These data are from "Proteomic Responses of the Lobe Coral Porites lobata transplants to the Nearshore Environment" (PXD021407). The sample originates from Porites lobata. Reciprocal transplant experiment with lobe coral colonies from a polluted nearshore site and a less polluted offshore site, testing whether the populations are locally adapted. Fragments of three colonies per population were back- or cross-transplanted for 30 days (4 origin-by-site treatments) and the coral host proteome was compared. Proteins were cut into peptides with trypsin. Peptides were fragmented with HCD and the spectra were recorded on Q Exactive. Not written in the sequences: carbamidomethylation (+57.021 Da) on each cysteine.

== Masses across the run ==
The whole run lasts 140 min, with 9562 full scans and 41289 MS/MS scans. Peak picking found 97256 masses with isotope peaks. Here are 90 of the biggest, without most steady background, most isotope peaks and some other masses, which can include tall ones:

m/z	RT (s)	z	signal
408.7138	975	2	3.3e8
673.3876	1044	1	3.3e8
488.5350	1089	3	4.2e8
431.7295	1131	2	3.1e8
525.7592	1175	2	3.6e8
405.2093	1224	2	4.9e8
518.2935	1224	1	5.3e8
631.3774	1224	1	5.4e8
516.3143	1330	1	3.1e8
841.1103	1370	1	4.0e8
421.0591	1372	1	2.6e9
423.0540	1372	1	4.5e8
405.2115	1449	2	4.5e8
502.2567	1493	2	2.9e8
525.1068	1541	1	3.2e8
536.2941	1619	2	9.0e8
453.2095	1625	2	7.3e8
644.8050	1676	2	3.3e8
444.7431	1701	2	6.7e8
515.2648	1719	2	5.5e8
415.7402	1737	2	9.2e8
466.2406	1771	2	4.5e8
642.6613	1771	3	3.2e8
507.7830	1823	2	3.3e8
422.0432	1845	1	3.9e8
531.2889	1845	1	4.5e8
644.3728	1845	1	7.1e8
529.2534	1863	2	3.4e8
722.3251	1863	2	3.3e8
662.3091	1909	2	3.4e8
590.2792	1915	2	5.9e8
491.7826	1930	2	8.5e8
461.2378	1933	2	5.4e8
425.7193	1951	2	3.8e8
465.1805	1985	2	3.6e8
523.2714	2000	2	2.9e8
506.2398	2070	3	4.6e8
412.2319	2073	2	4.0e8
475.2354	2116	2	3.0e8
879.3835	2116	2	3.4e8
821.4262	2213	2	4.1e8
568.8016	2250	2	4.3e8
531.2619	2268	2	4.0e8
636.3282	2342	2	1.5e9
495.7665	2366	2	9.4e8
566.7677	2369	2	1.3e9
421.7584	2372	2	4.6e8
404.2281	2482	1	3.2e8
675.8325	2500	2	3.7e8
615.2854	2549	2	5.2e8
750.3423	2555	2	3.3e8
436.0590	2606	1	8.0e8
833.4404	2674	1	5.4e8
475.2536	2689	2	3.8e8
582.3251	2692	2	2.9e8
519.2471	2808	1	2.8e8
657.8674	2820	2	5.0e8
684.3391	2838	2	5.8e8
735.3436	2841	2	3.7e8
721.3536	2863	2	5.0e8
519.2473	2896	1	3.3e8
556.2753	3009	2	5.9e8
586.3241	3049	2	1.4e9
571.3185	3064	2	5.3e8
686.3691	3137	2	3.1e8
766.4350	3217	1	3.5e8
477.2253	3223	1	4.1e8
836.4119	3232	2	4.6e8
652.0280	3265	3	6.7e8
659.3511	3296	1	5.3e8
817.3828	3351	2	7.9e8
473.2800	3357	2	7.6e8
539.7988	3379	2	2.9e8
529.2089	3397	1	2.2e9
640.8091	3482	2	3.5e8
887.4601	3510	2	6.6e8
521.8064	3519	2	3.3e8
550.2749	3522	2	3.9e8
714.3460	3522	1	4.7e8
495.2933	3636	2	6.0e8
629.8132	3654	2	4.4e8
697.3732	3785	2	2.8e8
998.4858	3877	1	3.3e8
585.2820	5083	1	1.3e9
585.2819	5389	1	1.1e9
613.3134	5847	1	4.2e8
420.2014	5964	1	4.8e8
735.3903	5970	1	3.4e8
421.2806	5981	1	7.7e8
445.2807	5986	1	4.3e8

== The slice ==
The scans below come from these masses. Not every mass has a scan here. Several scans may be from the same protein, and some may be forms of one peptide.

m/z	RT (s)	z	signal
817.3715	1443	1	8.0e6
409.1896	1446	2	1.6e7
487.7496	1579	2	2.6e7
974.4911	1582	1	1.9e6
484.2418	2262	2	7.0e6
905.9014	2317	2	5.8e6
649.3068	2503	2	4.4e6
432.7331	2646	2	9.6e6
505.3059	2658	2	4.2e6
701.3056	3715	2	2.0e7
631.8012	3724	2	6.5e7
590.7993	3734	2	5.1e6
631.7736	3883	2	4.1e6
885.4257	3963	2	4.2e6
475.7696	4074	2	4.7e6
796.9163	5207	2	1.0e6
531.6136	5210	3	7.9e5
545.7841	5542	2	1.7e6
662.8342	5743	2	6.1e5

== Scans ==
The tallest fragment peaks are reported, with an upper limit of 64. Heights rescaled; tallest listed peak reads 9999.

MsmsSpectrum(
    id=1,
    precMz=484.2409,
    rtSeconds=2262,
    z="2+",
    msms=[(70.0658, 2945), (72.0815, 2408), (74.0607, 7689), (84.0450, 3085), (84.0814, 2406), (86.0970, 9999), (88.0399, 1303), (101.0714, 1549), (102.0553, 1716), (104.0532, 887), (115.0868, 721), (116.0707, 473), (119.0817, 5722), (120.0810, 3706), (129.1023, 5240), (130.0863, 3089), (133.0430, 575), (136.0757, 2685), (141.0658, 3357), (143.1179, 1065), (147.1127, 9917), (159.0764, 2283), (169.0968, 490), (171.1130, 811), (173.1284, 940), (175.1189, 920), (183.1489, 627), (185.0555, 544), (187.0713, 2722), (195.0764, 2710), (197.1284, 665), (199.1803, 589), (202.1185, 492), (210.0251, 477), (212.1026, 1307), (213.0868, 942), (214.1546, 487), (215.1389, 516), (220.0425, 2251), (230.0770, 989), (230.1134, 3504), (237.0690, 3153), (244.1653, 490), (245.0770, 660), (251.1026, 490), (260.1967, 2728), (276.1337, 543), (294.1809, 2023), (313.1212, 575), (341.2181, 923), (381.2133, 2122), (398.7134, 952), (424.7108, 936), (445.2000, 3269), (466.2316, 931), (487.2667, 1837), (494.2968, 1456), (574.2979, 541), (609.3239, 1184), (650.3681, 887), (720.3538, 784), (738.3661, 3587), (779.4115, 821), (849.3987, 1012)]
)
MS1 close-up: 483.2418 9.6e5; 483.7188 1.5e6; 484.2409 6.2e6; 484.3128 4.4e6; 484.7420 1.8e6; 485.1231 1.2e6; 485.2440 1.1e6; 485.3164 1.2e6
Peptide call: TQEDLSFK (firm)
From: Tyrosine-protein kinase (PLOB_00013586, A0ABN8R7I2)
Explained peaks: 86.0970 is immonium L/I | 147.1127 is y1 | 74.0607 is a1 | 129.1023 is y1-H2O | 120.0810 is immonium F | 738.3661 is y6 | 230.1134 is b2 | 130.0863 is y1-NH3 | 84.0450 is immonium E-H2O | 84.0814 is immonium K-NH3 | 381.2133 is y3 | 294.1809 is y2 | 102.0553 is immonium E | 101.0714 is immonium Q | 494.2968 is y4 | 212.1026 is b2-H2O | 88.0399 is immonium D | 609.3239 is y5 | 849.3987 is y7-NH3 | 213.0868 is b2-NH3 | 424.7108 is y7-H2O 2+ | 720.3538 is y6-H2O | 245.0770 is int ED | 202.1185 is a2

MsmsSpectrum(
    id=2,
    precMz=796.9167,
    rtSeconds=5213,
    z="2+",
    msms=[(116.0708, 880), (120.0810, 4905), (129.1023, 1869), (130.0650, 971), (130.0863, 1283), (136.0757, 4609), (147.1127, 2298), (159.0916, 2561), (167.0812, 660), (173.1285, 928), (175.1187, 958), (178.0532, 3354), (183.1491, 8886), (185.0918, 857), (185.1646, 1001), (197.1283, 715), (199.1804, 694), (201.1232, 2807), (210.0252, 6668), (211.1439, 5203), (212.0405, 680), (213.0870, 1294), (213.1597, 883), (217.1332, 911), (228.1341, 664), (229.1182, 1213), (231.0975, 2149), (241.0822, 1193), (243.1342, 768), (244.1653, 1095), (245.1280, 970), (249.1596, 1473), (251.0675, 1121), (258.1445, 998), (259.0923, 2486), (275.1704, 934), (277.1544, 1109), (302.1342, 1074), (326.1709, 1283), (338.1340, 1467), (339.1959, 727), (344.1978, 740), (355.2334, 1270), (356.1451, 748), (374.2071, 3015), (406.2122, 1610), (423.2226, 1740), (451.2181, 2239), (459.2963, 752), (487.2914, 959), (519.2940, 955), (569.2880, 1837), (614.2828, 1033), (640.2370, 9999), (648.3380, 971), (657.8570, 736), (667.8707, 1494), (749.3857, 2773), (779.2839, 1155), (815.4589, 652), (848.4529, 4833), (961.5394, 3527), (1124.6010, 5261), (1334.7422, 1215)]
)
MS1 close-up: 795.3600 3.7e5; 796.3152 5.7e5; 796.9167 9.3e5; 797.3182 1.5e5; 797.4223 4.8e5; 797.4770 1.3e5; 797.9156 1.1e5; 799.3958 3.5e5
Peptide call: EEPIYIVTELMQK (firm)
From: Tyrosine-protein kinase (PLOB_00013586, A0ABN8R7I2)
Explained peaks: 1124.6010 is y9 | 848.4529 is y7 | 136.0757 is immonium Y | 961.5394 is y8 | 374.2071 is int PIY | 749.3857 is y6 | 259.0923 is b2 | 147.1127 is y1 | 451.2181 is b4-H2O | 231.0975 is a2 | 129.1023 is y1-H2O | 406.2122 is y3 | 667.8707 is y11 2+ | 338.1340 is b3-H2O | 130.0863 is y1-NH3 | 1334.7422 is y11 | 241.0822 is b2-H2O | 614.2828 is b5-H2O | 258.1445 is y2-NH3 | 648.3380 is y5 | 487.2914 is int PIYI | 519.2940 is y4 | 275.1704 is y2 | 356.1451 is b3

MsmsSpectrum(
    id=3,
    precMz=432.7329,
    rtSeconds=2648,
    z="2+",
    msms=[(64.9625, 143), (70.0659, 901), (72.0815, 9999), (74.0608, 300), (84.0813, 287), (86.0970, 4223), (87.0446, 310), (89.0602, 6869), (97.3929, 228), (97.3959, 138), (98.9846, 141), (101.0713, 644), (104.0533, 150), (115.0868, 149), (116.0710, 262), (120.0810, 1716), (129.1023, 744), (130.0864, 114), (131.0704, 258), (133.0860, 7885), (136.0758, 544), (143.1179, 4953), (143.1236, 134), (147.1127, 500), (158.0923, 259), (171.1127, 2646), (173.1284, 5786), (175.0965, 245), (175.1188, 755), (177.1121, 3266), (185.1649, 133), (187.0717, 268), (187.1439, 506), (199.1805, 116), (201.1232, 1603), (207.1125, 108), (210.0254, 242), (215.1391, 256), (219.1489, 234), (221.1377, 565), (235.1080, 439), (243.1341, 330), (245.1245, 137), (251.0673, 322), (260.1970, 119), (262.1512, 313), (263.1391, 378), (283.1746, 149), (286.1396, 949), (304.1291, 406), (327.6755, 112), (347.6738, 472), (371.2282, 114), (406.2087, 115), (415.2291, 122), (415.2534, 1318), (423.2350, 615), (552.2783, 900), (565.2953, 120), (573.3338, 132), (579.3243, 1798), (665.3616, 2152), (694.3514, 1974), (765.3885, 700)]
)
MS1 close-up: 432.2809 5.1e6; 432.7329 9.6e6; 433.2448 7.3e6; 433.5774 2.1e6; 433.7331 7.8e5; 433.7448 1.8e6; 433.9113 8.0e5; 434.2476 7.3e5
Peptide call: VADFGLSR (fair)
From: Tyrosine-protein kinase (PLOB_00013586, A0ABN8R7I2), if the peptide is right
Explained peaks: 72.0815 is immonium V | 173.1284 is int LS-CO | 143.1179 is a2 | 86.0970 is immonium L/I | 171.1127 is b2 | 694.3514 is y6 | 579.3243 is y5 | 120.0810 is immonium F | 201.1232 is int LS | 286.1396 is b3 | 175.1188 is y1 | 765.3885 is y7 | 262.1512 is y2 | 187.0717 is int AD | 158.0923 is y1-NH3 | 245.1245 is y2-NH3 | 415.2291 is y4-NH3

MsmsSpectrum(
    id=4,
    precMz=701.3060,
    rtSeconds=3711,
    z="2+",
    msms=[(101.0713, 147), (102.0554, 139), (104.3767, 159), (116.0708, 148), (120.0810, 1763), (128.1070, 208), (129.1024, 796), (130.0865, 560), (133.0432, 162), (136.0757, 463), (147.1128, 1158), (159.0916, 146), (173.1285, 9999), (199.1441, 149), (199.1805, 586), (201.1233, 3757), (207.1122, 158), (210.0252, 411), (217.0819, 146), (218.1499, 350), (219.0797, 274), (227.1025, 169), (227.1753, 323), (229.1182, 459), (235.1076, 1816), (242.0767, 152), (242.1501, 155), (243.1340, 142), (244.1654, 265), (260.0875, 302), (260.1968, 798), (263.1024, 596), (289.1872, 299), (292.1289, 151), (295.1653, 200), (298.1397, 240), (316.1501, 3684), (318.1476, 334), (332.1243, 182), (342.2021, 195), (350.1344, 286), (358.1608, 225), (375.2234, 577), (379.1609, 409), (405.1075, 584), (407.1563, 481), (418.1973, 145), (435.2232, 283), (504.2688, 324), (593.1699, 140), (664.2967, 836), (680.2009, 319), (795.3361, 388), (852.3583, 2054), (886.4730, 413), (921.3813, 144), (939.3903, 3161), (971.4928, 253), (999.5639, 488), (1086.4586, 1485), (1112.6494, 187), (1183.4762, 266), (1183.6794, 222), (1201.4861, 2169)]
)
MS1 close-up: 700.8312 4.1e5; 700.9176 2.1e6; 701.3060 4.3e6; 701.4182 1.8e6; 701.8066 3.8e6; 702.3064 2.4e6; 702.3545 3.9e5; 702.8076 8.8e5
Peptide call: SLDFSGMCEDLK (firm)
From: aspartate transaminase (PLOB_00016960, A0ABN8R983)
Explained peaks: 173.1285 is a2 | 201.1233 is b2 | 316.1501 is b3 | 939.3903 is y8 | 1201.4861 is y10 | 852.3583 is y7 | 235.1076 is int FS | 120.0810 is immonium F | 1086.4586 is y9 | 147.1128 is y1 | 664.2967 is y5 | 260.1968 is y2 | 129.1024 is y1-H2O | 263.1024 is int DF | 405.1075 is int CED | 375.2234 is y3 | 130.0865 is y1-NH3 | 407.1563 is int DFSG | 229.1182 is int LD | 795.3361 is y6 | 504.2688 is y4 | 350.1344 is int DFS | 1183.4762 is y10-H2O | 298.1397 is b3-H2O | 358.1608 is int EDL | 332.1243 is int DFS-H2O | 133.0432 is immonium C(cam) | 207.1122 is int FS-CO | 292.1289 is int FSG | 921.3813 is y8-H2O | 102.0554 is immonium E

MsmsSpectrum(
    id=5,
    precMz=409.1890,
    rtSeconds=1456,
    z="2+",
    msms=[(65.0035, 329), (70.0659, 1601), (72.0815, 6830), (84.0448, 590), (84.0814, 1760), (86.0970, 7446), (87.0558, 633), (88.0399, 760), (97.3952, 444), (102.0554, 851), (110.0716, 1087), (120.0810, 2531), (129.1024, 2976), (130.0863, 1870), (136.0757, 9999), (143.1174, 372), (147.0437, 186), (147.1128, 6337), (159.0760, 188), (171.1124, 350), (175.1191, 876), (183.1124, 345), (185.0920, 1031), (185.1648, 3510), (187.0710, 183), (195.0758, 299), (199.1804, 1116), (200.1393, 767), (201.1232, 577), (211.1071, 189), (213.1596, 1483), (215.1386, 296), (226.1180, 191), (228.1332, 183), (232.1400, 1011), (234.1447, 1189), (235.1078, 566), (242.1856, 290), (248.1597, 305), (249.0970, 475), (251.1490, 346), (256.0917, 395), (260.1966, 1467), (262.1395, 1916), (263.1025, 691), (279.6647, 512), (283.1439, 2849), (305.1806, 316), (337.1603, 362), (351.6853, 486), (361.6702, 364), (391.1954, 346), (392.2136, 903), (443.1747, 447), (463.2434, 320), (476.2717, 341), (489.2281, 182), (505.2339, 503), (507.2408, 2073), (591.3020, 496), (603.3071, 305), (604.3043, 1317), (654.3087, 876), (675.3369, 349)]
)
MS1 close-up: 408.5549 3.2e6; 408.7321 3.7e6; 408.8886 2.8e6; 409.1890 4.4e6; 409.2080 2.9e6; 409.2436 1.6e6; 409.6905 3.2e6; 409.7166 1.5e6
Peptide call: YFDSASK (firm)
From: aspartate transaminase (PLOB_00016960, A0ABN8R983)
Explained peaks: 136.0757 is immonium Y | 147.1128 is y1 | 129.1024 is y1-H2O | 283.1439 is a2 | 120.0810 is immonium F | 507.2408 is y5 | 130.0863 is y1-NH3 | 84.0814 is immonium K-NH3 | 234.1447 is y2 | 392.2136 is y4 | 654.3087 is y6 | 88.0399 is immonium D | 305.1806 is y3 | 489.2281 is y5-H2O

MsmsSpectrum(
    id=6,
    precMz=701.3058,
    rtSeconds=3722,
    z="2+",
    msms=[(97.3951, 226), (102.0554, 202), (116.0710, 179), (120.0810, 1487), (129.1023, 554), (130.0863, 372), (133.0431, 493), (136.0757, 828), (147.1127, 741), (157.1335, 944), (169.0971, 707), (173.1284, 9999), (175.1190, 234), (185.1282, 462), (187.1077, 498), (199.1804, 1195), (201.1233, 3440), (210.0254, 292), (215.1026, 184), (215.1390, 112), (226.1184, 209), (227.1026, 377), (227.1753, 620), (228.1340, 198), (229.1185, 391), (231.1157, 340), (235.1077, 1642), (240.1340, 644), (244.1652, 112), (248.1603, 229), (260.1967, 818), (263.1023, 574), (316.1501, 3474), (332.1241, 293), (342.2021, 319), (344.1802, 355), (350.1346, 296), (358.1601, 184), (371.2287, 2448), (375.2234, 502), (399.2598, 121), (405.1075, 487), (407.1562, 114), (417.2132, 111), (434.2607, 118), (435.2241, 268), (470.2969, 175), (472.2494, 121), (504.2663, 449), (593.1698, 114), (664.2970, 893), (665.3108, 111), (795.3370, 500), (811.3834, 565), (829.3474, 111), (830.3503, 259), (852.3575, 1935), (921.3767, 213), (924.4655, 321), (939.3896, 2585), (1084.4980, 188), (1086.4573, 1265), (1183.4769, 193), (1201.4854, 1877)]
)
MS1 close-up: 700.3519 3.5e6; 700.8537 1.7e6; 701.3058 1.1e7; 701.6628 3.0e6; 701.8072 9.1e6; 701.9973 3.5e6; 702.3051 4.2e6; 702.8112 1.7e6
Same precursor as scan 4 and at about the same time. Shared peaks include that scan's y3, y4, y5, y6, y7, y8, y9 and y10.
Peptide call: SLDFSGMCEDLK (firm)
From: aspartate transaminase (PLOB_00016960, A0ABN8R983)
Explained peaks: 173.1284 is a2 | 316.1501 is b3 | 201.1233 is b2 | 939.3896 is y8 | 852.3575 is y7 | 1201.4854 is y10 | 235.1077 is int FS | 120.0810 is immonium F | 1086.4573 is y9 | 664.2970 is y5 | 260.1967 is y2 | 147.1127 is y1 | 263.1023 is int DF | 129.1023 is y1-H2O | 375.2234 is y3 | 795.3370 is y6 | 133.0431 is immonium C(cam) | 405.1075 is int CED | 504.2663 is y4 | 229.1185 is int LD | 130.0863 is y1-NH3 | 350.1346 is int DFS | 332.1241 is int DFS-H2O | 921.3767 is y8-H2O | 102.0554 is immonium E | 1183.4769 is y10-H2O | 358.1601 is int EDL | 407.1562 is int DFSG

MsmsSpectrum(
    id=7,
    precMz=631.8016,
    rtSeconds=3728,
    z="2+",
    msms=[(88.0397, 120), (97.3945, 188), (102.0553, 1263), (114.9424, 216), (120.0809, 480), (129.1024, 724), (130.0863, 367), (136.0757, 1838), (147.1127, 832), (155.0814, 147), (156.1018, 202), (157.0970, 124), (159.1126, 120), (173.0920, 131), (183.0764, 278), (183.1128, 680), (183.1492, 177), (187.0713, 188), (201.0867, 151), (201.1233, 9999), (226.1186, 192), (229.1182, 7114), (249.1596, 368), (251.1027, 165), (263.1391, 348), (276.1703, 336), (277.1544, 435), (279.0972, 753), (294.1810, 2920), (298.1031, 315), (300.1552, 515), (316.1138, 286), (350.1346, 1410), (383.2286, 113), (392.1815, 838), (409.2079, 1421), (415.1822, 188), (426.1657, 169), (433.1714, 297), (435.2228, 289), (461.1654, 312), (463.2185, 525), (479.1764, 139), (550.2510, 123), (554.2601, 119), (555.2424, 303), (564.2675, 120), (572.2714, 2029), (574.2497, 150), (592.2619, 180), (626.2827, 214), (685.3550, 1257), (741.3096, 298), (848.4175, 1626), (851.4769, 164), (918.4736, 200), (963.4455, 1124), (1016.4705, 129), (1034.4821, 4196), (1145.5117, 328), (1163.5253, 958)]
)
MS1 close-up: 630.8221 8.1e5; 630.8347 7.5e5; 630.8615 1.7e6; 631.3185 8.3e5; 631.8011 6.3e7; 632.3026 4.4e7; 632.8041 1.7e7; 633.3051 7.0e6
Peptide call: VEDAYDYLFK (tentative) or VEADYDYLFK (tentative)
From: Ras-related protein Rab-11A (PLOB_00016149, A0ABN8MQW5), if the peptide is right
Explained peaks (top candidate): 201.1233 is a2 | 229.1182 is b2 | 1034.4821 is y8 | 294.1810 is y2 | 136.0757 is immonium Y | 848.4175 is y6 | 350.1346 is int DAY | 102.0553 is immonium E | 685.3550 is y5 | 1163.5253 is y9 | 392.1815 is int DYL | 147.1127 is y1 | 279.0972 is int YD | 129.1024 is y1-H2O | 120.0809 is immonium F | 277.1544 is y2-NH3 | 130.0863 is y1-NH3 | 276.1703 is y2-H2O | 1145.5117 is y9-H2O | 298.1031 is int EDA-H2O | 555.2424 is int YDYL | 316.1138 is int EDA | 415.1822 is b4 | 187.0713 is int DA | 251.1027 is int YD-CO | 479.1764 is int EDAY | 1016.4705 is y8-H2O | 88.0397 is immonium D

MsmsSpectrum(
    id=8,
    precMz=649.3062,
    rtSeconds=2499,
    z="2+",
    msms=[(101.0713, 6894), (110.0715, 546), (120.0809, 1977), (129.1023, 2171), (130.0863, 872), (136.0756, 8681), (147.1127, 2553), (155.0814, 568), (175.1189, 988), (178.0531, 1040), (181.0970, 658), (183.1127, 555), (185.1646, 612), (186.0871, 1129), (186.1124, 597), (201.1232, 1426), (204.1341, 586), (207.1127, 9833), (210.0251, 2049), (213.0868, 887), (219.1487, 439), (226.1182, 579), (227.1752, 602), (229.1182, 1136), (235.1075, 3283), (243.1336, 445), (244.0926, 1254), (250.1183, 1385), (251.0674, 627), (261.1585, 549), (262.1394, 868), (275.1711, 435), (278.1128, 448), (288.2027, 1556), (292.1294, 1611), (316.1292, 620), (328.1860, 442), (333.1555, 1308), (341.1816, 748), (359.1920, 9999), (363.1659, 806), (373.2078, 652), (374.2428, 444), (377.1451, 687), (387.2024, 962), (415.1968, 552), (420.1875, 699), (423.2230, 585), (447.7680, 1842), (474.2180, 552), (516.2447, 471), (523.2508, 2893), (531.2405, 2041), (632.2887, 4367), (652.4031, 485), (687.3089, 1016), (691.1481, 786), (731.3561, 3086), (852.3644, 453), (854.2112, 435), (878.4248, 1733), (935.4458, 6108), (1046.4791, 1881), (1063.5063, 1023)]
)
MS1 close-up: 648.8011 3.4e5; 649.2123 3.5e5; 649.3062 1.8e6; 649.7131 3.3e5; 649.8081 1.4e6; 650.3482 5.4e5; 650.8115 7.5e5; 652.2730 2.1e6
Peptide call: AYQGFVTGDPDK (firm)
From: aspartate transaminase (PLOB_00016960, A0ABN8R983)
Explained peaks: 359.1920 is y3 | 207.1127 is a2 | 136.0756 is immonium Y | 101.0713 is immonium Q | 935.4458 is y9 | 632.2887 is y6 | 235.1075 is b2 | 731.3561 is y7 | 523.2508 is y10-H2O 2+ | 147.1127 is y1 | 129.1023 is y1-H2O | 531.2405 is y5 | 120.0809 is immonium F | 1046.4791 is y10-NH3 | 878.4248 is y8 | 292.1294 is int YQ | 201.1232 is int VT | 333.1555 is int QGF | 186.0871 is int QG | 1063.5063 is y10 | 213.0868 is int DP | 130.0863 is y1-NH3 | 262.1394 is y2 | 363.1659 is b3 | 341.1816 is y3-H2O | 420.1875 is b4 | 183.1127 is int VT-H2O | 474.2180 is y4

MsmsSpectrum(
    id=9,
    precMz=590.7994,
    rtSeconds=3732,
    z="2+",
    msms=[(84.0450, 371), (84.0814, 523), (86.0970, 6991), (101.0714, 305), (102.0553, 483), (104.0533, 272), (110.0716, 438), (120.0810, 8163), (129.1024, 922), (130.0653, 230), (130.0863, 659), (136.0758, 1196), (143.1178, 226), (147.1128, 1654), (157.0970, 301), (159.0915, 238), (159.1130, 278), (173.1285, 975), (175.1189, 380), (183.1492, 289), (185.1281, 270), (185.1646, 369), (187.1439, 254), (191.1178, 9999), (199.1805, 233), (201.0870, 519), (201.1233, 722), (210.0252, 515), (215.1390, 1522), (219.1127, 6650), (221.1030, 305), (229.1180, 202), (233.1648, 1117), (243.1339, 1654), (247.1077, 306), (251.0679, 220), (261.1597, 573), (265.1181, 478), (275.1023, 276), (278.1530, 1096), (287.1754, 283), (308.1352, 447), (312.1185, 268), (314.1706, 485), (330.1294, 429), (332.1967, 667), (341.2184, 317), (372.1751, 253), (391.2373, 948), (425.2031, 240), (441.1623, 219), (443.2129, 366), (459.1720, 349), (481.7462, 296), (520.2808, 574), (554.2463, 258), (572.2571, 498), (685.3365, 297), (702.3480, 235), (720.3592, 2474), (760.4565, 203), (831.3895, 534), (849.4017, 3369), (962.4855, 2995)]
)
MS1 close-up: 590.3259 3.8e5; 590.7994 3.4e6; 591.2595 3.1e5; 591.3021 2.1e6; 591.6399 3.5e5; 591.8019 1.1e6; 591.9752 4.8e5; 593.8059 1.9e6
Peptide call: AFLEEAELMK (good)
From: Tyrosine-protein kinase (PLOB_00013586, A0ABN8R7I2)
Explained peaks: 191.1178 is a2 | 120.0810 is immonium F | 86.0970 is immonium L/I | 219.1127 is b2 | 849.4017 is y7 | 962.4855 is y8 | 720.3592 is y6 | 147.1128 is y1 | 243.1339 is int LE | 215.1390 is int LE-CO | 233.1648 is int FL-CO | 278.1530 is y2 | 391.2373 is y3 | 129.1024 is y1-H2O | 332.1967 is b3 | 130.0863 is y1-NH3 | 520.2808 is y4 | 261.1597 is int FL | 831.3895 is y7-H2O | 84.0814 is immonium K-NH3 | 201.0870 is int EA | 314.1706 is int AEL | 102.0553 is immonium E | 330.1294 is int EEA | 84.0450 is immonium E-H2O | 443.2129 is int LEEA | 459.1720 is int EEAE | 481.7462 is y8 2+ | 104.0533 is immonium M | 312.1185 is int EEA-H2O | 372.1751 is int LEE | 425.2031 is y7 2+ | 702.3480 is y6-H2O

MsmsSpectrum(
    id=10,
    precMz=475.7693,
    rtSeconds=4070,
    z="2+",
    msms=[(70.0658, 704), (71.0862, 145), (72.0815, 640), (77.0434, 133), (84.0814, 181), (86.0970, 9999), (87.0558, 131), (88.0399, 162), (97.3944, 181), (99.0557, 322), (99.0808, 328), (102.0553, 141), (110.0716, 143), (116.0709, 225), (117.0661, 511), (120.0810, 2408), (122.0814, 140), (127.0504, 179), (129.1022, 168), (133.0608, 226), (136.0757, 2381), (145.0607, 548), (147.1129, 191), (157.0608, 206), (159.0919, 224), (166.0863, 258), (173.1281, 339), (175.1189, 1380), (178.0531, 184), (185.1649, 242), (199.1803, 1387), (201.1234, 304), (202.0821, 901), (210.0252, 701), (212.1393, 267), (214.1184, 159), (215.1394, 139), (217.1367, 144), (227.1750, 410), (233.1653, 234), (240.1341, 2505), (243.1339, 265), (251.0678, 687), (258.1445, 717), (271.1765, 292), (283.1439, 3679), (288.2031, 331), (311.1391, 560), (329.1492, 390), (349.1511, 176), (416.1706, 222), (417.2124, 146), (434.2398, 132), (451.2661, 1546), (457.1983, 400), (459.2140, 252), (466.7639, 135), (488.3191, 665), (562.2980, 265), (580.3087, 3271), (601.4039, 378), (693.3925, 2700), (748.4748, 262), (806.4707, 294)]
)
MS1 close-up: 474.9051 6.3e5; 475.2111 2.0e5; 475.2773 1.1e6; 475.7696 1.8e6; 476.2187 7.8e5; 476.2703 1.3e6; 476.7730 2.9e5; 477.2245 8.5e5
Peptide call: GSLLEYLR (firm)
From: Tyrosine-protein kinase (PLOB_00013586, A0ABN8R7I2)
Explained peaks: 86.0970 is immonium L/I | 580.3087 is y4 | 693.3925 is y5 | 240.1341 is b3-H2O | 136.0757 is immonium Y | 451.2661 is y3 | 199.1803 is int LL-CO | 175.1189 is y1 | 258.1445 is b3 | 145.0607 is b2 | 117.0661 is a2 | 227.1750 is int LL | 173.1281 is int SL-CO | 288.2031 is y2 | 201.1234 is int SL | 806.4707 is y6 | 271.1765 is y2-NH3 | 562.2980 is y4-H2O | 243.1339 is int LE | 127.0504 is b2-H2O | 102.0553 is immonium E | 215.1394 is int LE-CO | 466.7639 is precursor-H2O 2+ | 434.2398 is y3-NH3

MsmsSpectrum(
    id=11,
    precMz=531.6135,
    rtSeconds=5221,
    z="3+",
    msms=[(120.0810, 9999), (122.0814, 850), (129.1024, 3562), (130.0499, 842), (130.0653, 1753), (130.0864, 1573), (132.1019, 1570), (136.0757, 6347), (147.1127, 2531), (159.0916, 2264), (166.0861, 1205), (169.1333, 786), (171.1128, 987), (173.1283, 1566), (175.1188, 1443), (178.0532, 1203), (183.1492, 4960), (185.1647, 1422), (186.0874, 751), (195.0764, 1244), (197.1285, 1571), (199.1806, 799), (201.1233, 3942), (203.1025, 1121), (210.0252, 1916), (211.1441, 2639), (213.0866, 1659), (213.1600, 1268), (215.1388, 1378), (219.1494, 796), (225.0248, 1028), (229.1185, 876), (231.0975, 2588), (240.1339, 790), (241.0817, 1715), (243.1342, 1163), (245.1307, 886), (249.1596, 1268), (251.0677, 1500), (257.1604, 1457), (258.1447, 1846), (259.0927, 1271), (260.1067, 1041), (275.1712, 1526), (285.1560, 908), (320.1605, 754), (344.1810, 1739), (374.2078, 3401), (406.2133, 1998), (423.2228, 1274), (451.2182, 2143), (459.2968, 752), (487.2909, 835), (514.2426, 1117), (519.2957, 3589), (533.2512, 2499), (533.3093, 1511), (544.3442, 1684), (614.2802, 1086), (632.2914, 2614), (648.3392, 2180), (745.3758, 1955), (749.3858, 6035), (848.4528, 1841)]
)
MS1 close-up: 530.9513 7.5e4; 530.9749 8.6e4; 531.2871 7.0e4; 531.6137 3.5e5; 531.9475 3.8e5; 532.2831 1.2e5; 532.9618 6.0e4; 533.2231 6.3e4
Same neutral mass as scan 2, in a different charge state and at about the same time. The peaks in common include that scan's b2, y1, y2, y3, y4, y5, y6 and y7.
Peptide call: EEPIYIVTELMQK (firm)
From: Tyrosine-protein kinase (PLOB_00013586, A0ABN8R7I2)
Explained peaks: 136.0757 is immonium Y | 749.3858 is y6 | 519.2957 is y4 | 129.1024 is y1-H2O | 374.2078 is int PIY | 632.2914 is b5 | 231.0975 is a2 | 147.1127 is y1 | 648.3392 is y5 | 451.2182 is b4-H2O | 406.2133 is y3 | 745.3758 is b6 | 258.1447 is y2-NH3 | 848.4528 is y7 | 344.1810 is int TEL | 241.0817 is b2-H2O | 130.0864 is y1-NH3 | 275.1712 is y2 | 257.1604 is y2-H2O | 259.0927 is b2 | 614.2802 is b5-H2O | 487.2909 is int PIYI

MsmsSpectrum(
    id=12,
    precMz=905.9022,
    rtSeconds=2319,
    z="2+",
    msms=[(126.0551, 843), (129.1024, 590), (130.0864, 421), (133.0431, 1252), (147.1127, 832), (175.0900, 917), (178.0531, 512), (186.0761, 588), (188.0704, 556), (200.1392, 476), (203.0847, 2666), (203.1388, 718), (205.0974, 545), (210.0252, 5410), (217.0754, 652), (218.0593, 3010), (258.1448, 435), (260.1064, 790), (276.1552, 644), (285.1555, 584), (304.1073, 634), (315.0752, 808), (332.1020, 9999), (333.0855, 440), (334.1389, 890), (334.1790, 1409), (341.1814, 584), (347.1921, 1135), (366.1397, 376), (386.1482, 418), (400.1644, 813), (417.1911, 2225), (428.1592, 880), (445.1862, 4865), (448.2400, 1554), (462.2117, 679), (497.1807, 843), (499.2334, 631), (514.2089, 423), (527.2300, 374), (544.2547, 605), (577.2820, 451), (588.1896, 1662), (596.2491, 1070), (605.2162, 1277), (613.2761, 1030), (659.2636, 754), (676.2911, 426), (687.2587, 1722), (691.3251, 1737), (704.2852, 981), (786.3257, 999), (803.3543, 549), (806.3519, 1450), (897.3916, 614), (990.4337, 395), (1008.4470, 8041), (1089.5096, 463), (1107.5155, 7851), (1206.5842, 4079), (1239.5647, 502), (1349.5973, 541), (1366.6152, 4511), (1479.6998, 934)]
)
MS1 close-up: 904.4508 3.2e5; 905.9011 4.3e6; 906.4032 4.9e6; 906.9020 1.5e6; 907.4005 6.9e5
Peptide call: CGNLCVVTTDNETAEK (firm)
From: aspartate transaminase (PLOB_00016960, A0ABN8R983)
Explained peaks: 332.1020 is b3 | 1008.4470 is y9 | 1107.5155 is y10 | 445.1862 is b4 | 1366.6152 is y12 | 1206.5842 is y11 | 218.0593 is b2 | 417.1911 is a4 | 691.3251 is y6 | 687.2587 is b6-NH3 | 588.1896 is b5-NH3 | 448.2400 is y4 | 806.3519 is y7 | 605.2162 is b5 | 133.0431 is a1 | 347.1921 is y3 | 786.3257 is b7-NH3 | 704.2852 is b6 | 1479.6998 is y13 | 428.1592 is b4-NH3 | 147.1127 is y1 | 315.0752 is b3-NH3 | 260.1064 is int CV | 276.1552 is y2 | 304.1073 is a3 | 897.3916 is precursor-NH3 2+ | 129.1024 is y1-H2O | 285.1555 is int GNL | 803.3543 is b7 | 1349.5973 is y12-NH3 | 1089.5096 is y10-H2O | 577.2820 is y5 | 258.1448 is y2-H2O | 676.2911 is a6 | 130.0864 is y1-NH3 | 990.4337 is y9-H2O

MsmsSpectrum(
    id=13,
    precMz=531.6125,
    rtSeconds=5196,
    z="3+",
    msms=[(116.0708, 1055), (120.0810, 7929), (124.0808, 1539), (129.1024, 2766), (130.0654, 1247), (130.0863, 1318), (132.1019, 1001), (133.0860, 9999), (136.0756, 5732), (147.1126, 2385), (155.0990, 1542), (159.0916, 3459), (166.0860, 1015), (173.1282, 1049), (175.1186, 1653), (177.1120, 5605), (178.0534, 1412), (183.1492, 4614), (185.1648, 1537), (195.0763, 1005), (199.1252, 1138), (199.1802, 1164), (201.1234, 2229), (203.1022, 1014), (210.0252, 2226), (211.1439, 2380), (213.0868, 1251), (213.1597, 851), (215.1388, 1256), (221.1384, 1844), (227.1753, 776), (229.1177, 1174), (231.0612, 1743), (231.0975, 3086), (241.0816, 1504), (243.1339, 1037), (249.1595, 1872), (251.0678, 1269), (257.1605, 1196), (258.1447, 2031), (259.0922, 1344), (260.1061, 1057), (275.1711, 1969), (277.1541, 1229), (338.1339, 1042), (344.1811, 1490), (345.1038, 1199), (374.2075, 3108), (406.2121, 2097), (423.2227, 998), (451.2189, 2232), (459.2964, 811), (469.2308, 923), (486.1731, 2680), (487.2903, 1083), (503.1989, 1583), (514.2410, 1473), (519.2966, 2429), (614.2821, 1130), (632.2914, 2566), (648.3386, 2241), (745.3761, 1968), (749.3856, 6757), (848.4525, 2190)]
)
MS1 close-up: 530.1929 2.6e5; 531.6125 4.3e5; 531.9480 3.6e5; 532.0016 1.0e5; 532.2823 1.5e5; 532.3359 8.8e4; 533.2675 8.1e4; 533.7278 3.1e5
The same precursor as scan 11 and at about the same time. Recurring here: scan 11's b6, y1, y2, y3, y4, y5, y6 and y7.
Peptide call: EEPIYIVTELMQK (firm)
From: Tyrosine-protein kinase (PLOB_00013586, A0ABN8R7I2)
Explained peaks: 749.3856 is y6 | 136.0756 is immonium Y | 374.2075 is int PIY | 231.0975 is a2 | 129.1024 is y1-H2O | 632.2914 is b5 | 519.2966 is y4 | 147.1126 is y1 | 648.3386 is y5 | 451.2189 is b4-H2O | 848.4525 is y7 | 406.2121 is y3 | 258.1447 is y2-NH3 | 275.1711 is y2 | 745.3761 is b6 | 241.0816 is b2-H2O | 344.1811 is int TEL | 259.0922 is b2 | 130.0863 is y1-NH3 | 257.1605 is y2-H2O | 614.2821 is b5-H2O | 487.2903 is int PIYI | 338.1339 is b3-H2O | 469.2308 is b4

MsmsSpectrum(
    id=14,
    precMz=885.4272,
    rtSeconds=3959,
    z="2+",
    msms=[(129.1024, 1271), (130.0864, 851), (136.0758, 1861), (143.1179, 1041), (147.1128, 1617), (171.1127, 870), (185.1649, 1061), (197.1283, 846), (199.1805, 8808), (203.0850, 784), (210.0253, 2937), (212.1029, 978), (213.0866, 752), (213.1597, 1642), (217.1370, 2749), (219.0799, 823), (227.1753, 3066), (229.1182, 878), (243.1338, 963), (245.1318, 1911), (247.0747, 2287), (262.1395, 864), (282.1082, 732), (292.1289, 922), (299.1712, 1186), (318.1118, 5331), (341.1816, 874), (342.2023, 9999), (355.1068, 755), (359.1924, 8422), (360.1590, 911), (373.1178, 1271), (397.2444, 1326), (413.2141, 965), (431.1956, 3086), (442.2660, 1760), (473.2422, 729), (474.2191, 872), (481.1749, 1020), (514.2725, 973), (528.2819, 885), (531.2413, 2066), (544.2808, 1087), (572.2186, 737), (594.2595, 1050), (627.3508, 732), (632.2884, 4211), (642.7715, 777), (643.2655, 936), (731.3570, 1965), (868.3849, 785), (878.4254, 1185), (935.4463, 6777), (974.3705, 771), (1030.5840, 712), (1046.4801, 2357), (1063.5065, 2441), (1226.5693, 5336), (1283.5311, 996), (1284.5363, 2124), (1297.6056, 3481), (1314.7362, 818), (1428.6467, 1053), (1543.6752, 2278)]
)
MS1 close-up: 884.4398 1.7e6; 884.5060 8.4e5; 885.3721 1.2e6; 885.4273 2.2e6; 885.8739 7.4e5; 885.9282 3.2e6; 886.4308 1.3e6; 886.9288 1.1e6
Compared with scan 8, the neutral mass is about 472.24 Da heavier. Recurring here: that scan's y3, y4, y5, y6, y7, y8, y9 and y10.
Peptide call: LIDMAYQGFVTGDPDK (firm)
From: aspartate transaminase (PLOB_00016960, A0ABN8R983)
Explained peaks: 342.2023 is b3 | 199.1805 is a2 | 359.1924 is y3 | 935.4463 is y9 | 1226.5693 is y11 | 318.1118 is int DMA | 632.2884 is y6 | 1297.6056 is y12 | 431.1956 is int IDMA | 227.1753 is b2 | 1063.5065 is y10 | 1046.4801 is y10-NH3 | 247.0747 is int DM | 1543.6752 is y14 | 531.2413 is y5 | 731.3570 is y7 | 136.0758 is immonium Y | 147.1128 is y1 | 129.1024 is y1-H2O | 878.4254 is y8 | 544.2808 is b5 | 1428.6467 is y13 | 481.1749 is int DMAY | 292.1289 is int YQ | 360.1590 is int IDM | 229.1182 is int ID | 341.1816 is y3-H2O | 474.2191 is y4 | 262.1395 is y2 | 130.0864 is y1-NH3 | 219.0799 is int DM-CO | 203.0850 is int MA | 213.0866 is int DP | 473.2422 is b4

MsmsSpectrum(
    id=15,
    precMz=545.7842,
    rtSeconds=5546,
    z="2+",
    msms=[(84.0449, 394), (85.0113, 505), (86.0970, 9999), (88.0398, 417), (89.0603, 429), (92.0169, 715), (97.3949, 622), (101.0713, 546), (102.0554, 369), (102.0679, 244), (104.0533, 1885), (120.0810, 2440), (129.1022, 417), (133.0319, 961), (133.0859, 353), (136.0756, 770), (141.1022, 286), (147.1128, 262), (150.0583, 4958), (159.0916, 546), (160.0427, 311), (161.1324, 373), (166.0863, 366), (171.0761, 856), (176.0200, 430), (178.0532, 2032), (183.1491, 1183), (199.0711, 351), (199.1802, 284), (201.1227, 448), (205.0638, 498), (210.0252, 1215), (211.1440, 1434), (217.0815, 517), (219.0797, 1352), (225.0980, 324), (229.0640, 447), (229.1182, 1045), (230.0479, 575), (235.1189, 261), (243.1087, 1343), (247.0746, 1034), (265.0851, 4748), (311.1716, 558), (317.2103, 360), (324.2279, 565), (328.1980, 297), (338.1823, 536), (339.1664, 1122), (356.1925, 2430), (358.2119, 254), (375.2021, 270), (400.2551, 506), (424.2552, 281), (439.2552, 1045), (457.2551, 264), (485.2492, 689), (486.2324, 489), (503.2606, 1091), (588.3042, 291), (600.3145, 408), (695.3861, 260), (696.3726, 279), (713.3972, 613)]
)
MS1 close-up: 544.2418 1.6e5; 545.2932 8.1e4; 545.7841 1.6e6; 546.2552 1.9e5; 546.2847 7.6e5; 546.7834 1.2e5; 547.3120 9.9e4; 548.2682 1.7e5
Peptide call: QNLFPLIDM (firm)
From: aspartate transaminase (PLOB_00016960, A0ABN8R983)
Explained peaks: 86.0970 is immonium L/I | 150.0583 is y1 | 265.0851 is y2 | 120.0810 is immonium F | 356.1925 is b3 | 104.0533 is immonium M | 211.1440 is int PL | 243.1087 is b2 | 183.1491 is int PL-CO | 339.1664 is b3-NH3 | 503.2606 is b4 | 229.1182 is int ID | 439.2552 is int PLID | 247.0746 is y2-H2O | 485.2492 is b4-H2O | 713.3972 is b6 | 324.2279 is int PLI | 101.0713 is a1 | 338.1823 is b3-H2O | 486.2324 is b4-NH3 | 201.1227 is int ID-CO | 88.0398 is immonium D | 600.3145 is b5 | 84.0449 is immonium Q-NH3 | 225.0980 is b2-H2O | 328.1980 is a3 | 588.3042 is y5 | 696.3726 is b6-NH3 | 375.2021 is int NLF | 695.3861 is b6-H2O | 358.2119 is int LFP

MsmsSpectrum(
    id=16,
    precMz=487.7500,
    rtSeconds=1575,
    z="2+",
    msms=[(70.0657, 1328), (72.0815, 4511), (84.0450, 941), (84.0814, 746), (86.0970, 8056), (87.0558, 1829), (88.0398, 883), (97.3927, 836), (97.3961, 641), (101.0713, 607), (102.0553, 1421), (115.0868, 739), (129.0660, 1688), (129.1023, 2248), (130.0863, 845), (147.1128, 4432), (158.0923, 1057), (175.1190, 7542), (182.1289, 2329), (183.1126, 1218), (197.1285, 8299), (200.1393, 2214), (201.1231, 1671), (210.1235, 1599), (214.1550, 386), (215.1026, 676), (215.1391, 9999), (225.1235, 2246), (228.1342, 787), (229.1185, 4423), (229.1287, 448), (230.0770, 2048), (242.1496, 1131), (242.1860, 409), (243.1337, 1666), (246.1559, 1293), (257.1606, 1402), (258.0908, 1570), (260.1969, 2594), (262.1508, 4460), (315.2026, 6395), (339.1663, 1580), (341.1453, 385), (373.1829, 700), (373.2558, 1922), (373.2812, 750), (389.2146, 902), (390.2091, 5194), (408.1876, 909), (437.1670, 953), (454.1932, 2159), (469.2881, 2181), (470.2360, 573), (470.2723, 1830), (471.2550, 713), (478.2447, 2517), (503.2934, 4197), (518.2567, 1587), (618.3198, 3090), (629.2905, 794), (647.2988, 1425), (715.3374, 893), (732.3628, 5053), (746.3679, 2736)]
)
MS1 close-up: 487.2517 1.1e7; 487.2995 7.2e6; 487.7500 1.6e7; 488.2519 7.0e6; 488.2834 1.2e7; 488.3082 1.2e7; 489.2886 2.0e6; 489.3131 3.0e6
Peptide call: QVVEEVDR with an M+1 precursor (good)
From: Tyrosine-protein kinase (PLOB_00013586, A0ABN8R7I2)
Explained peaks: 175.1190 is y1 | 72.0815 is immonium V | 746.3679 is y6 | 478.2447 is precursor-H2O 2+ | 200.1393 is a2 | 210.1235 is b2-H2O | 518.2567 is y4 | 647.2988 is y5 | 102.0553 is immonium E | 158.0923 is y1-NH3 | 84.0450 is immonium E-H2O | 389.2146 is y3 | 88.0398 is immonium D | 629.2905 is y5-H2O | 228.1342 is b2 | 101.0713 is a1

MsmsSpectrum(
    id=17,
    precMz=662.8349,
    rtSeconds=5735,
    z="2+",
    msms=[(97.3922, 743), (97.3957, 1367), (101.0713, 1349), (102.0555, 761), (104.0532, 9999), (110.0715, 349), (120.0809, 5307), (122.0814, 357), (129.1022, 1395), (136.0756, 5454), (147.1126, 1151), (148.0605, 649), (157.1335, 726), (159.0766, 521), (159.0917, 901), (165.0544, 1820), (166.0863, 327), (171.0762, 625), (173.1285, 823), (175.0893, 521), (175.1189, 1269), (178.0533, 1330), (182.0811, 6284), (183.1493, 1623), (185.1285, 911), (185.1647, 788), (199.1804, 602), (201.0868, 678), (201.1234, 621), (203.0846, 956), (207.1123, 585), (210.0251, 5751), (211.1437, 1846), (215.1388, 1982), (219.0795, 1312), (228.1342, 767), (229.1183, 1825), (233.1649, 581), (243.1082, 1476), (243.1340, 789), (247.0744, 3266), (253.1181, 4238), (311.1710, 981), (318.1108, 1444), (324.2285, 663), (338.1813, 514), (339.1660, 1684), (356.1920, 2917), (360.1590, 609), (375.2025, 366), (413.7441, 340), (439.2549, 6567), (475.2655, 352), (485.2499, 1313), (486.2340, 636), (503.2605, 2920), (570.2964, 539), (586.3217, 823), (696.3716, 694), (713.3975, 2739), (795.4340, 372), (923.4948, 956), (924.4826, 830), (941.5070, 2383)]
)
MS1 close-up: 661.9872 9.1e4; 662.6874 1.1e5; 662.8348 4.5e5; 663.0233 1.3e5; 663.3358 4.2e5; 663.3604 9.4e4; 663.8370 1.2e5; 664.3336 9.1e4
Relative to scan 15, this peptide measures about 234.10 Da heavier. Shared peaks include that scan's b2, b3, b4 and b6.
Peptide call: QNLFPLIDMAY (firm)
From: aspartate transaminase (PLOB_00016960, A0ABN8R983)
Explained peaks: 104.0532 is immonium M | 439.2549 is int PLID | 182.0811 is y1 | 136.0756 is immonium Y | 120.0809 is immonium F | 253.1181 is y2 | 247.0744 is int DM | 503.2605 is b4 | 356.1920 is b3 | 713.3975 is b6 | 941.5070 is b8 | 211.1437 is int PL | 229.1183 is int ID | 339.1660 is b3-NH3 | 183.1493 is int PL-CO | 243.1082 is b2 | 318.1108 is int DMA | 101.0713 is a1 | 485.2499 is b4-H2O | 219.0795 is int DM-CO | 203.0846 is int MA | 923.4948 is b8-H2O | 924.4826 is b8-NH3 | 228.1342 is int NL | 696.3716 is b6-NH3 | 324.2285 is int PLI | 486.2340 is b4-NH3 | 201.1234 is int ID-CO | 360.1590 is int IDM | 570.2964 is int PLIDM | 175.0893 is int MA-CO | 338.1813 is b3-H2O | 375.2025 is int NLF | 475.2655 is a4

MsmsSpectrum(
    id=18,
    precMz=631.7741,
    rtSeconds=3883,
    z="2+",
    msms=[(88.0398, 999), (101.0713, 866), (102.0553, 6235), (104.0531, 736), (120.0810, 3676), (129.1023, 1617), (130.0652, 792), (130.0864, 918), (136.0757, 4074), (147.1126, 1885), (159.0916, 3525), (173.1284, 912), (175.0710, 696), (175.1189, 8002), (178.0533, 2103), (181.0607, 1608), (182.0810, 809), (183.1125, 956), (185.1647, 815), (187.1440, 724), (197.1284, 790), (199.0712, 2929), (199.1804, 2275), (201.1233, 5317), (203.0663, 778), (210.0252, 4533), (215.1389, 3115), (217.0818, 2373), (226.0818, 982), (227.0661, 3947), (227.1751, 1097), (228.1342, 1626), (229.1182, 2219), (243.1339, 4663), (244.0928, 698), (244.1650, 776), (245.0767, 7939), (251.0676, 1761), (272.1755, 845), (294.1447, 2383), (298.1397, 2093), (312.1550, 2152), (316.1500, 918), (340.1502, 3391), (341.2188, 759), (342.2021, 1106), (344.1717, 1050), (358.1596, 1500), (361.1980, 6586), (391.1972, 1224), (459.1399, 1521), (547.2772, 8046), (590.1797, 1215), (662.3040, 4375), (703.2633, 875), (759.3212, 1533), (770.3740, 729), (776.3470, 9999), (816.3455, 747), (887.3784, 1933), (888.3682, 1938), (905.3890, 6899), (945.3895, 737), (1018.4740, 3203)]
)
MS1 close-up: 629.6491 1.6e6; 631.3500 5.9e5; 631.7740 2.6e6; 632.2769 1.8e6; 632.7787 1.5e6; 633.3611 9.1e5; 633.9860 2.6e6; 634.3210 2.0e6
Peptide call: EDLENDWWR (firm)
From: Tyrosine-protein kinase (PLOB_00013586, A0ABN8R7I2)
Explained peaks: 776.3470 is y5 | 547.2772 is y3 | 175.1189 is y1 | 245.0767 is b2 | 905.3890 is y6 | 361.1980 is y2 | 102.0553 is a1 | 201.1233 is int DL-CO | 243.1339 is int LE | 662.3040 is y4 | 227.0661 is b2-H2O | 159.0916 is immonium W | 340.1502 is b3-H2O | 1018.4740 is y7 | 215.1389 is int LE-CO | 217.0818 is a2 | 229.1182 is int DL | 888.3682 is y6-NH3 | 887.3784 is y6-H2O | 759.3212 is y5-NH3 | 358.1596 is b3 | 344.1717 is y2-NH3 | 88.0398 is immonium D | 226.0818 is int EN-H2O | 244.0928 is int EN

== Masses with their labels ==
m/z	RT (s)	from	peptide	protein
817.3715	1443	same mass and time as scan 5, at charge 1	YFDSASK	aspartate transaminase (A0ABN8R983)
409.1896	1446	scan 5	YFDSASK	aspartate transaminase (A0ABN8R983)
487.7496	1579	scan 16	QVVEEVDR with an M+1 precursor	Tyrosine-protein kinase (A0ABN8R7I2)
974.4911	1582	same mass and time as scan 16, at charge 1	QVVEEVDR with an M+1 precursor	Tyrosine-protein kinase (A0ABN8R7I2)
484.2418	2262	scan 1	TQEDLSFK	Tyrosine-protein kinase (A0ABN8R7I2)
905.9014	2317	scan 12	CGNLCVVTTDNETAEK	aspartate transaminase (A0ABN8R983)
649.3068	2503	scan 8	AYQGFVTGDPDK	aspartate transaminase (A0ABN8R983)
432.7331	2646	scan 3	VADFGLSR (uncertain)	Tyrosine-protein kinase (A0ABN8R7I2), if the peptide is right
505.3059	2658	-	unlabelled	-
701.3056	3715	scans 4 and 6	SLDFSGMCEDLK	aspartate transaminase (A0ABN8R983)
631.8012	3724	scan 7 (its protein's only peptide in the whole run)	VEDAYDYLFK (uncertain)	Ras-related protein Rab-11A (A0ABN8MQW5), if the peptide is right (rests on one peptide)
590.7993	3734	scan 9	AFLEEAELMK	Tyrosine-protein kinase (A0ABN8R7I2)
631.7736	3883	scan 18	EDLENDWWR	Tyrosine-protein kinase (A0ABN8R7I2)
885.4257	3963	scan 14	LIDMAYQGFVTGDPDK	aspartate transaminase (A0ABN8R983)
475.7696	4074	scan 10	GSLLEYLR	Tyrosine-protein kinase (A0ABN8R7I2)
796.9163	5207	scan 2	EEPIYIVTELMQK	Tyrosine-protein kinase (A0ABN8R7I2)
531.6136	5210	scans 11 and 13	EEPIYIVTELMQK	Tyrosine-protein kinase (A0ABN8R7I2)
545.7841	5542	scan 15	QNLFPLIDM	aspartate transaminase (A0ABN8R983)
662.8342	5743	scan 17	QNLFPLIDMAY	aspartate transaminase (A0ABN8R983)

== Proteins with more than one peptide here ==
- Scans 1, 2, 9, 10, 11, 13, 16 and 18: 6 peptides of Tyrosine-protein kinase (PLOB_00013586, A0ABN8R7I2). These scans cover residues 74-81, 91-99, 282-291, 308-328 and 446-453 of its 508 residues. Scan 3 may belong here too.
- Scans 4, 5, 6, 8, 12, 14, 15 and 17: 7 peptides of aspartate transaminase (PLOB_00016960, A0ABN8R983). These scans cover residues 161-179, 216-236 and 268-283 of its 306 residues.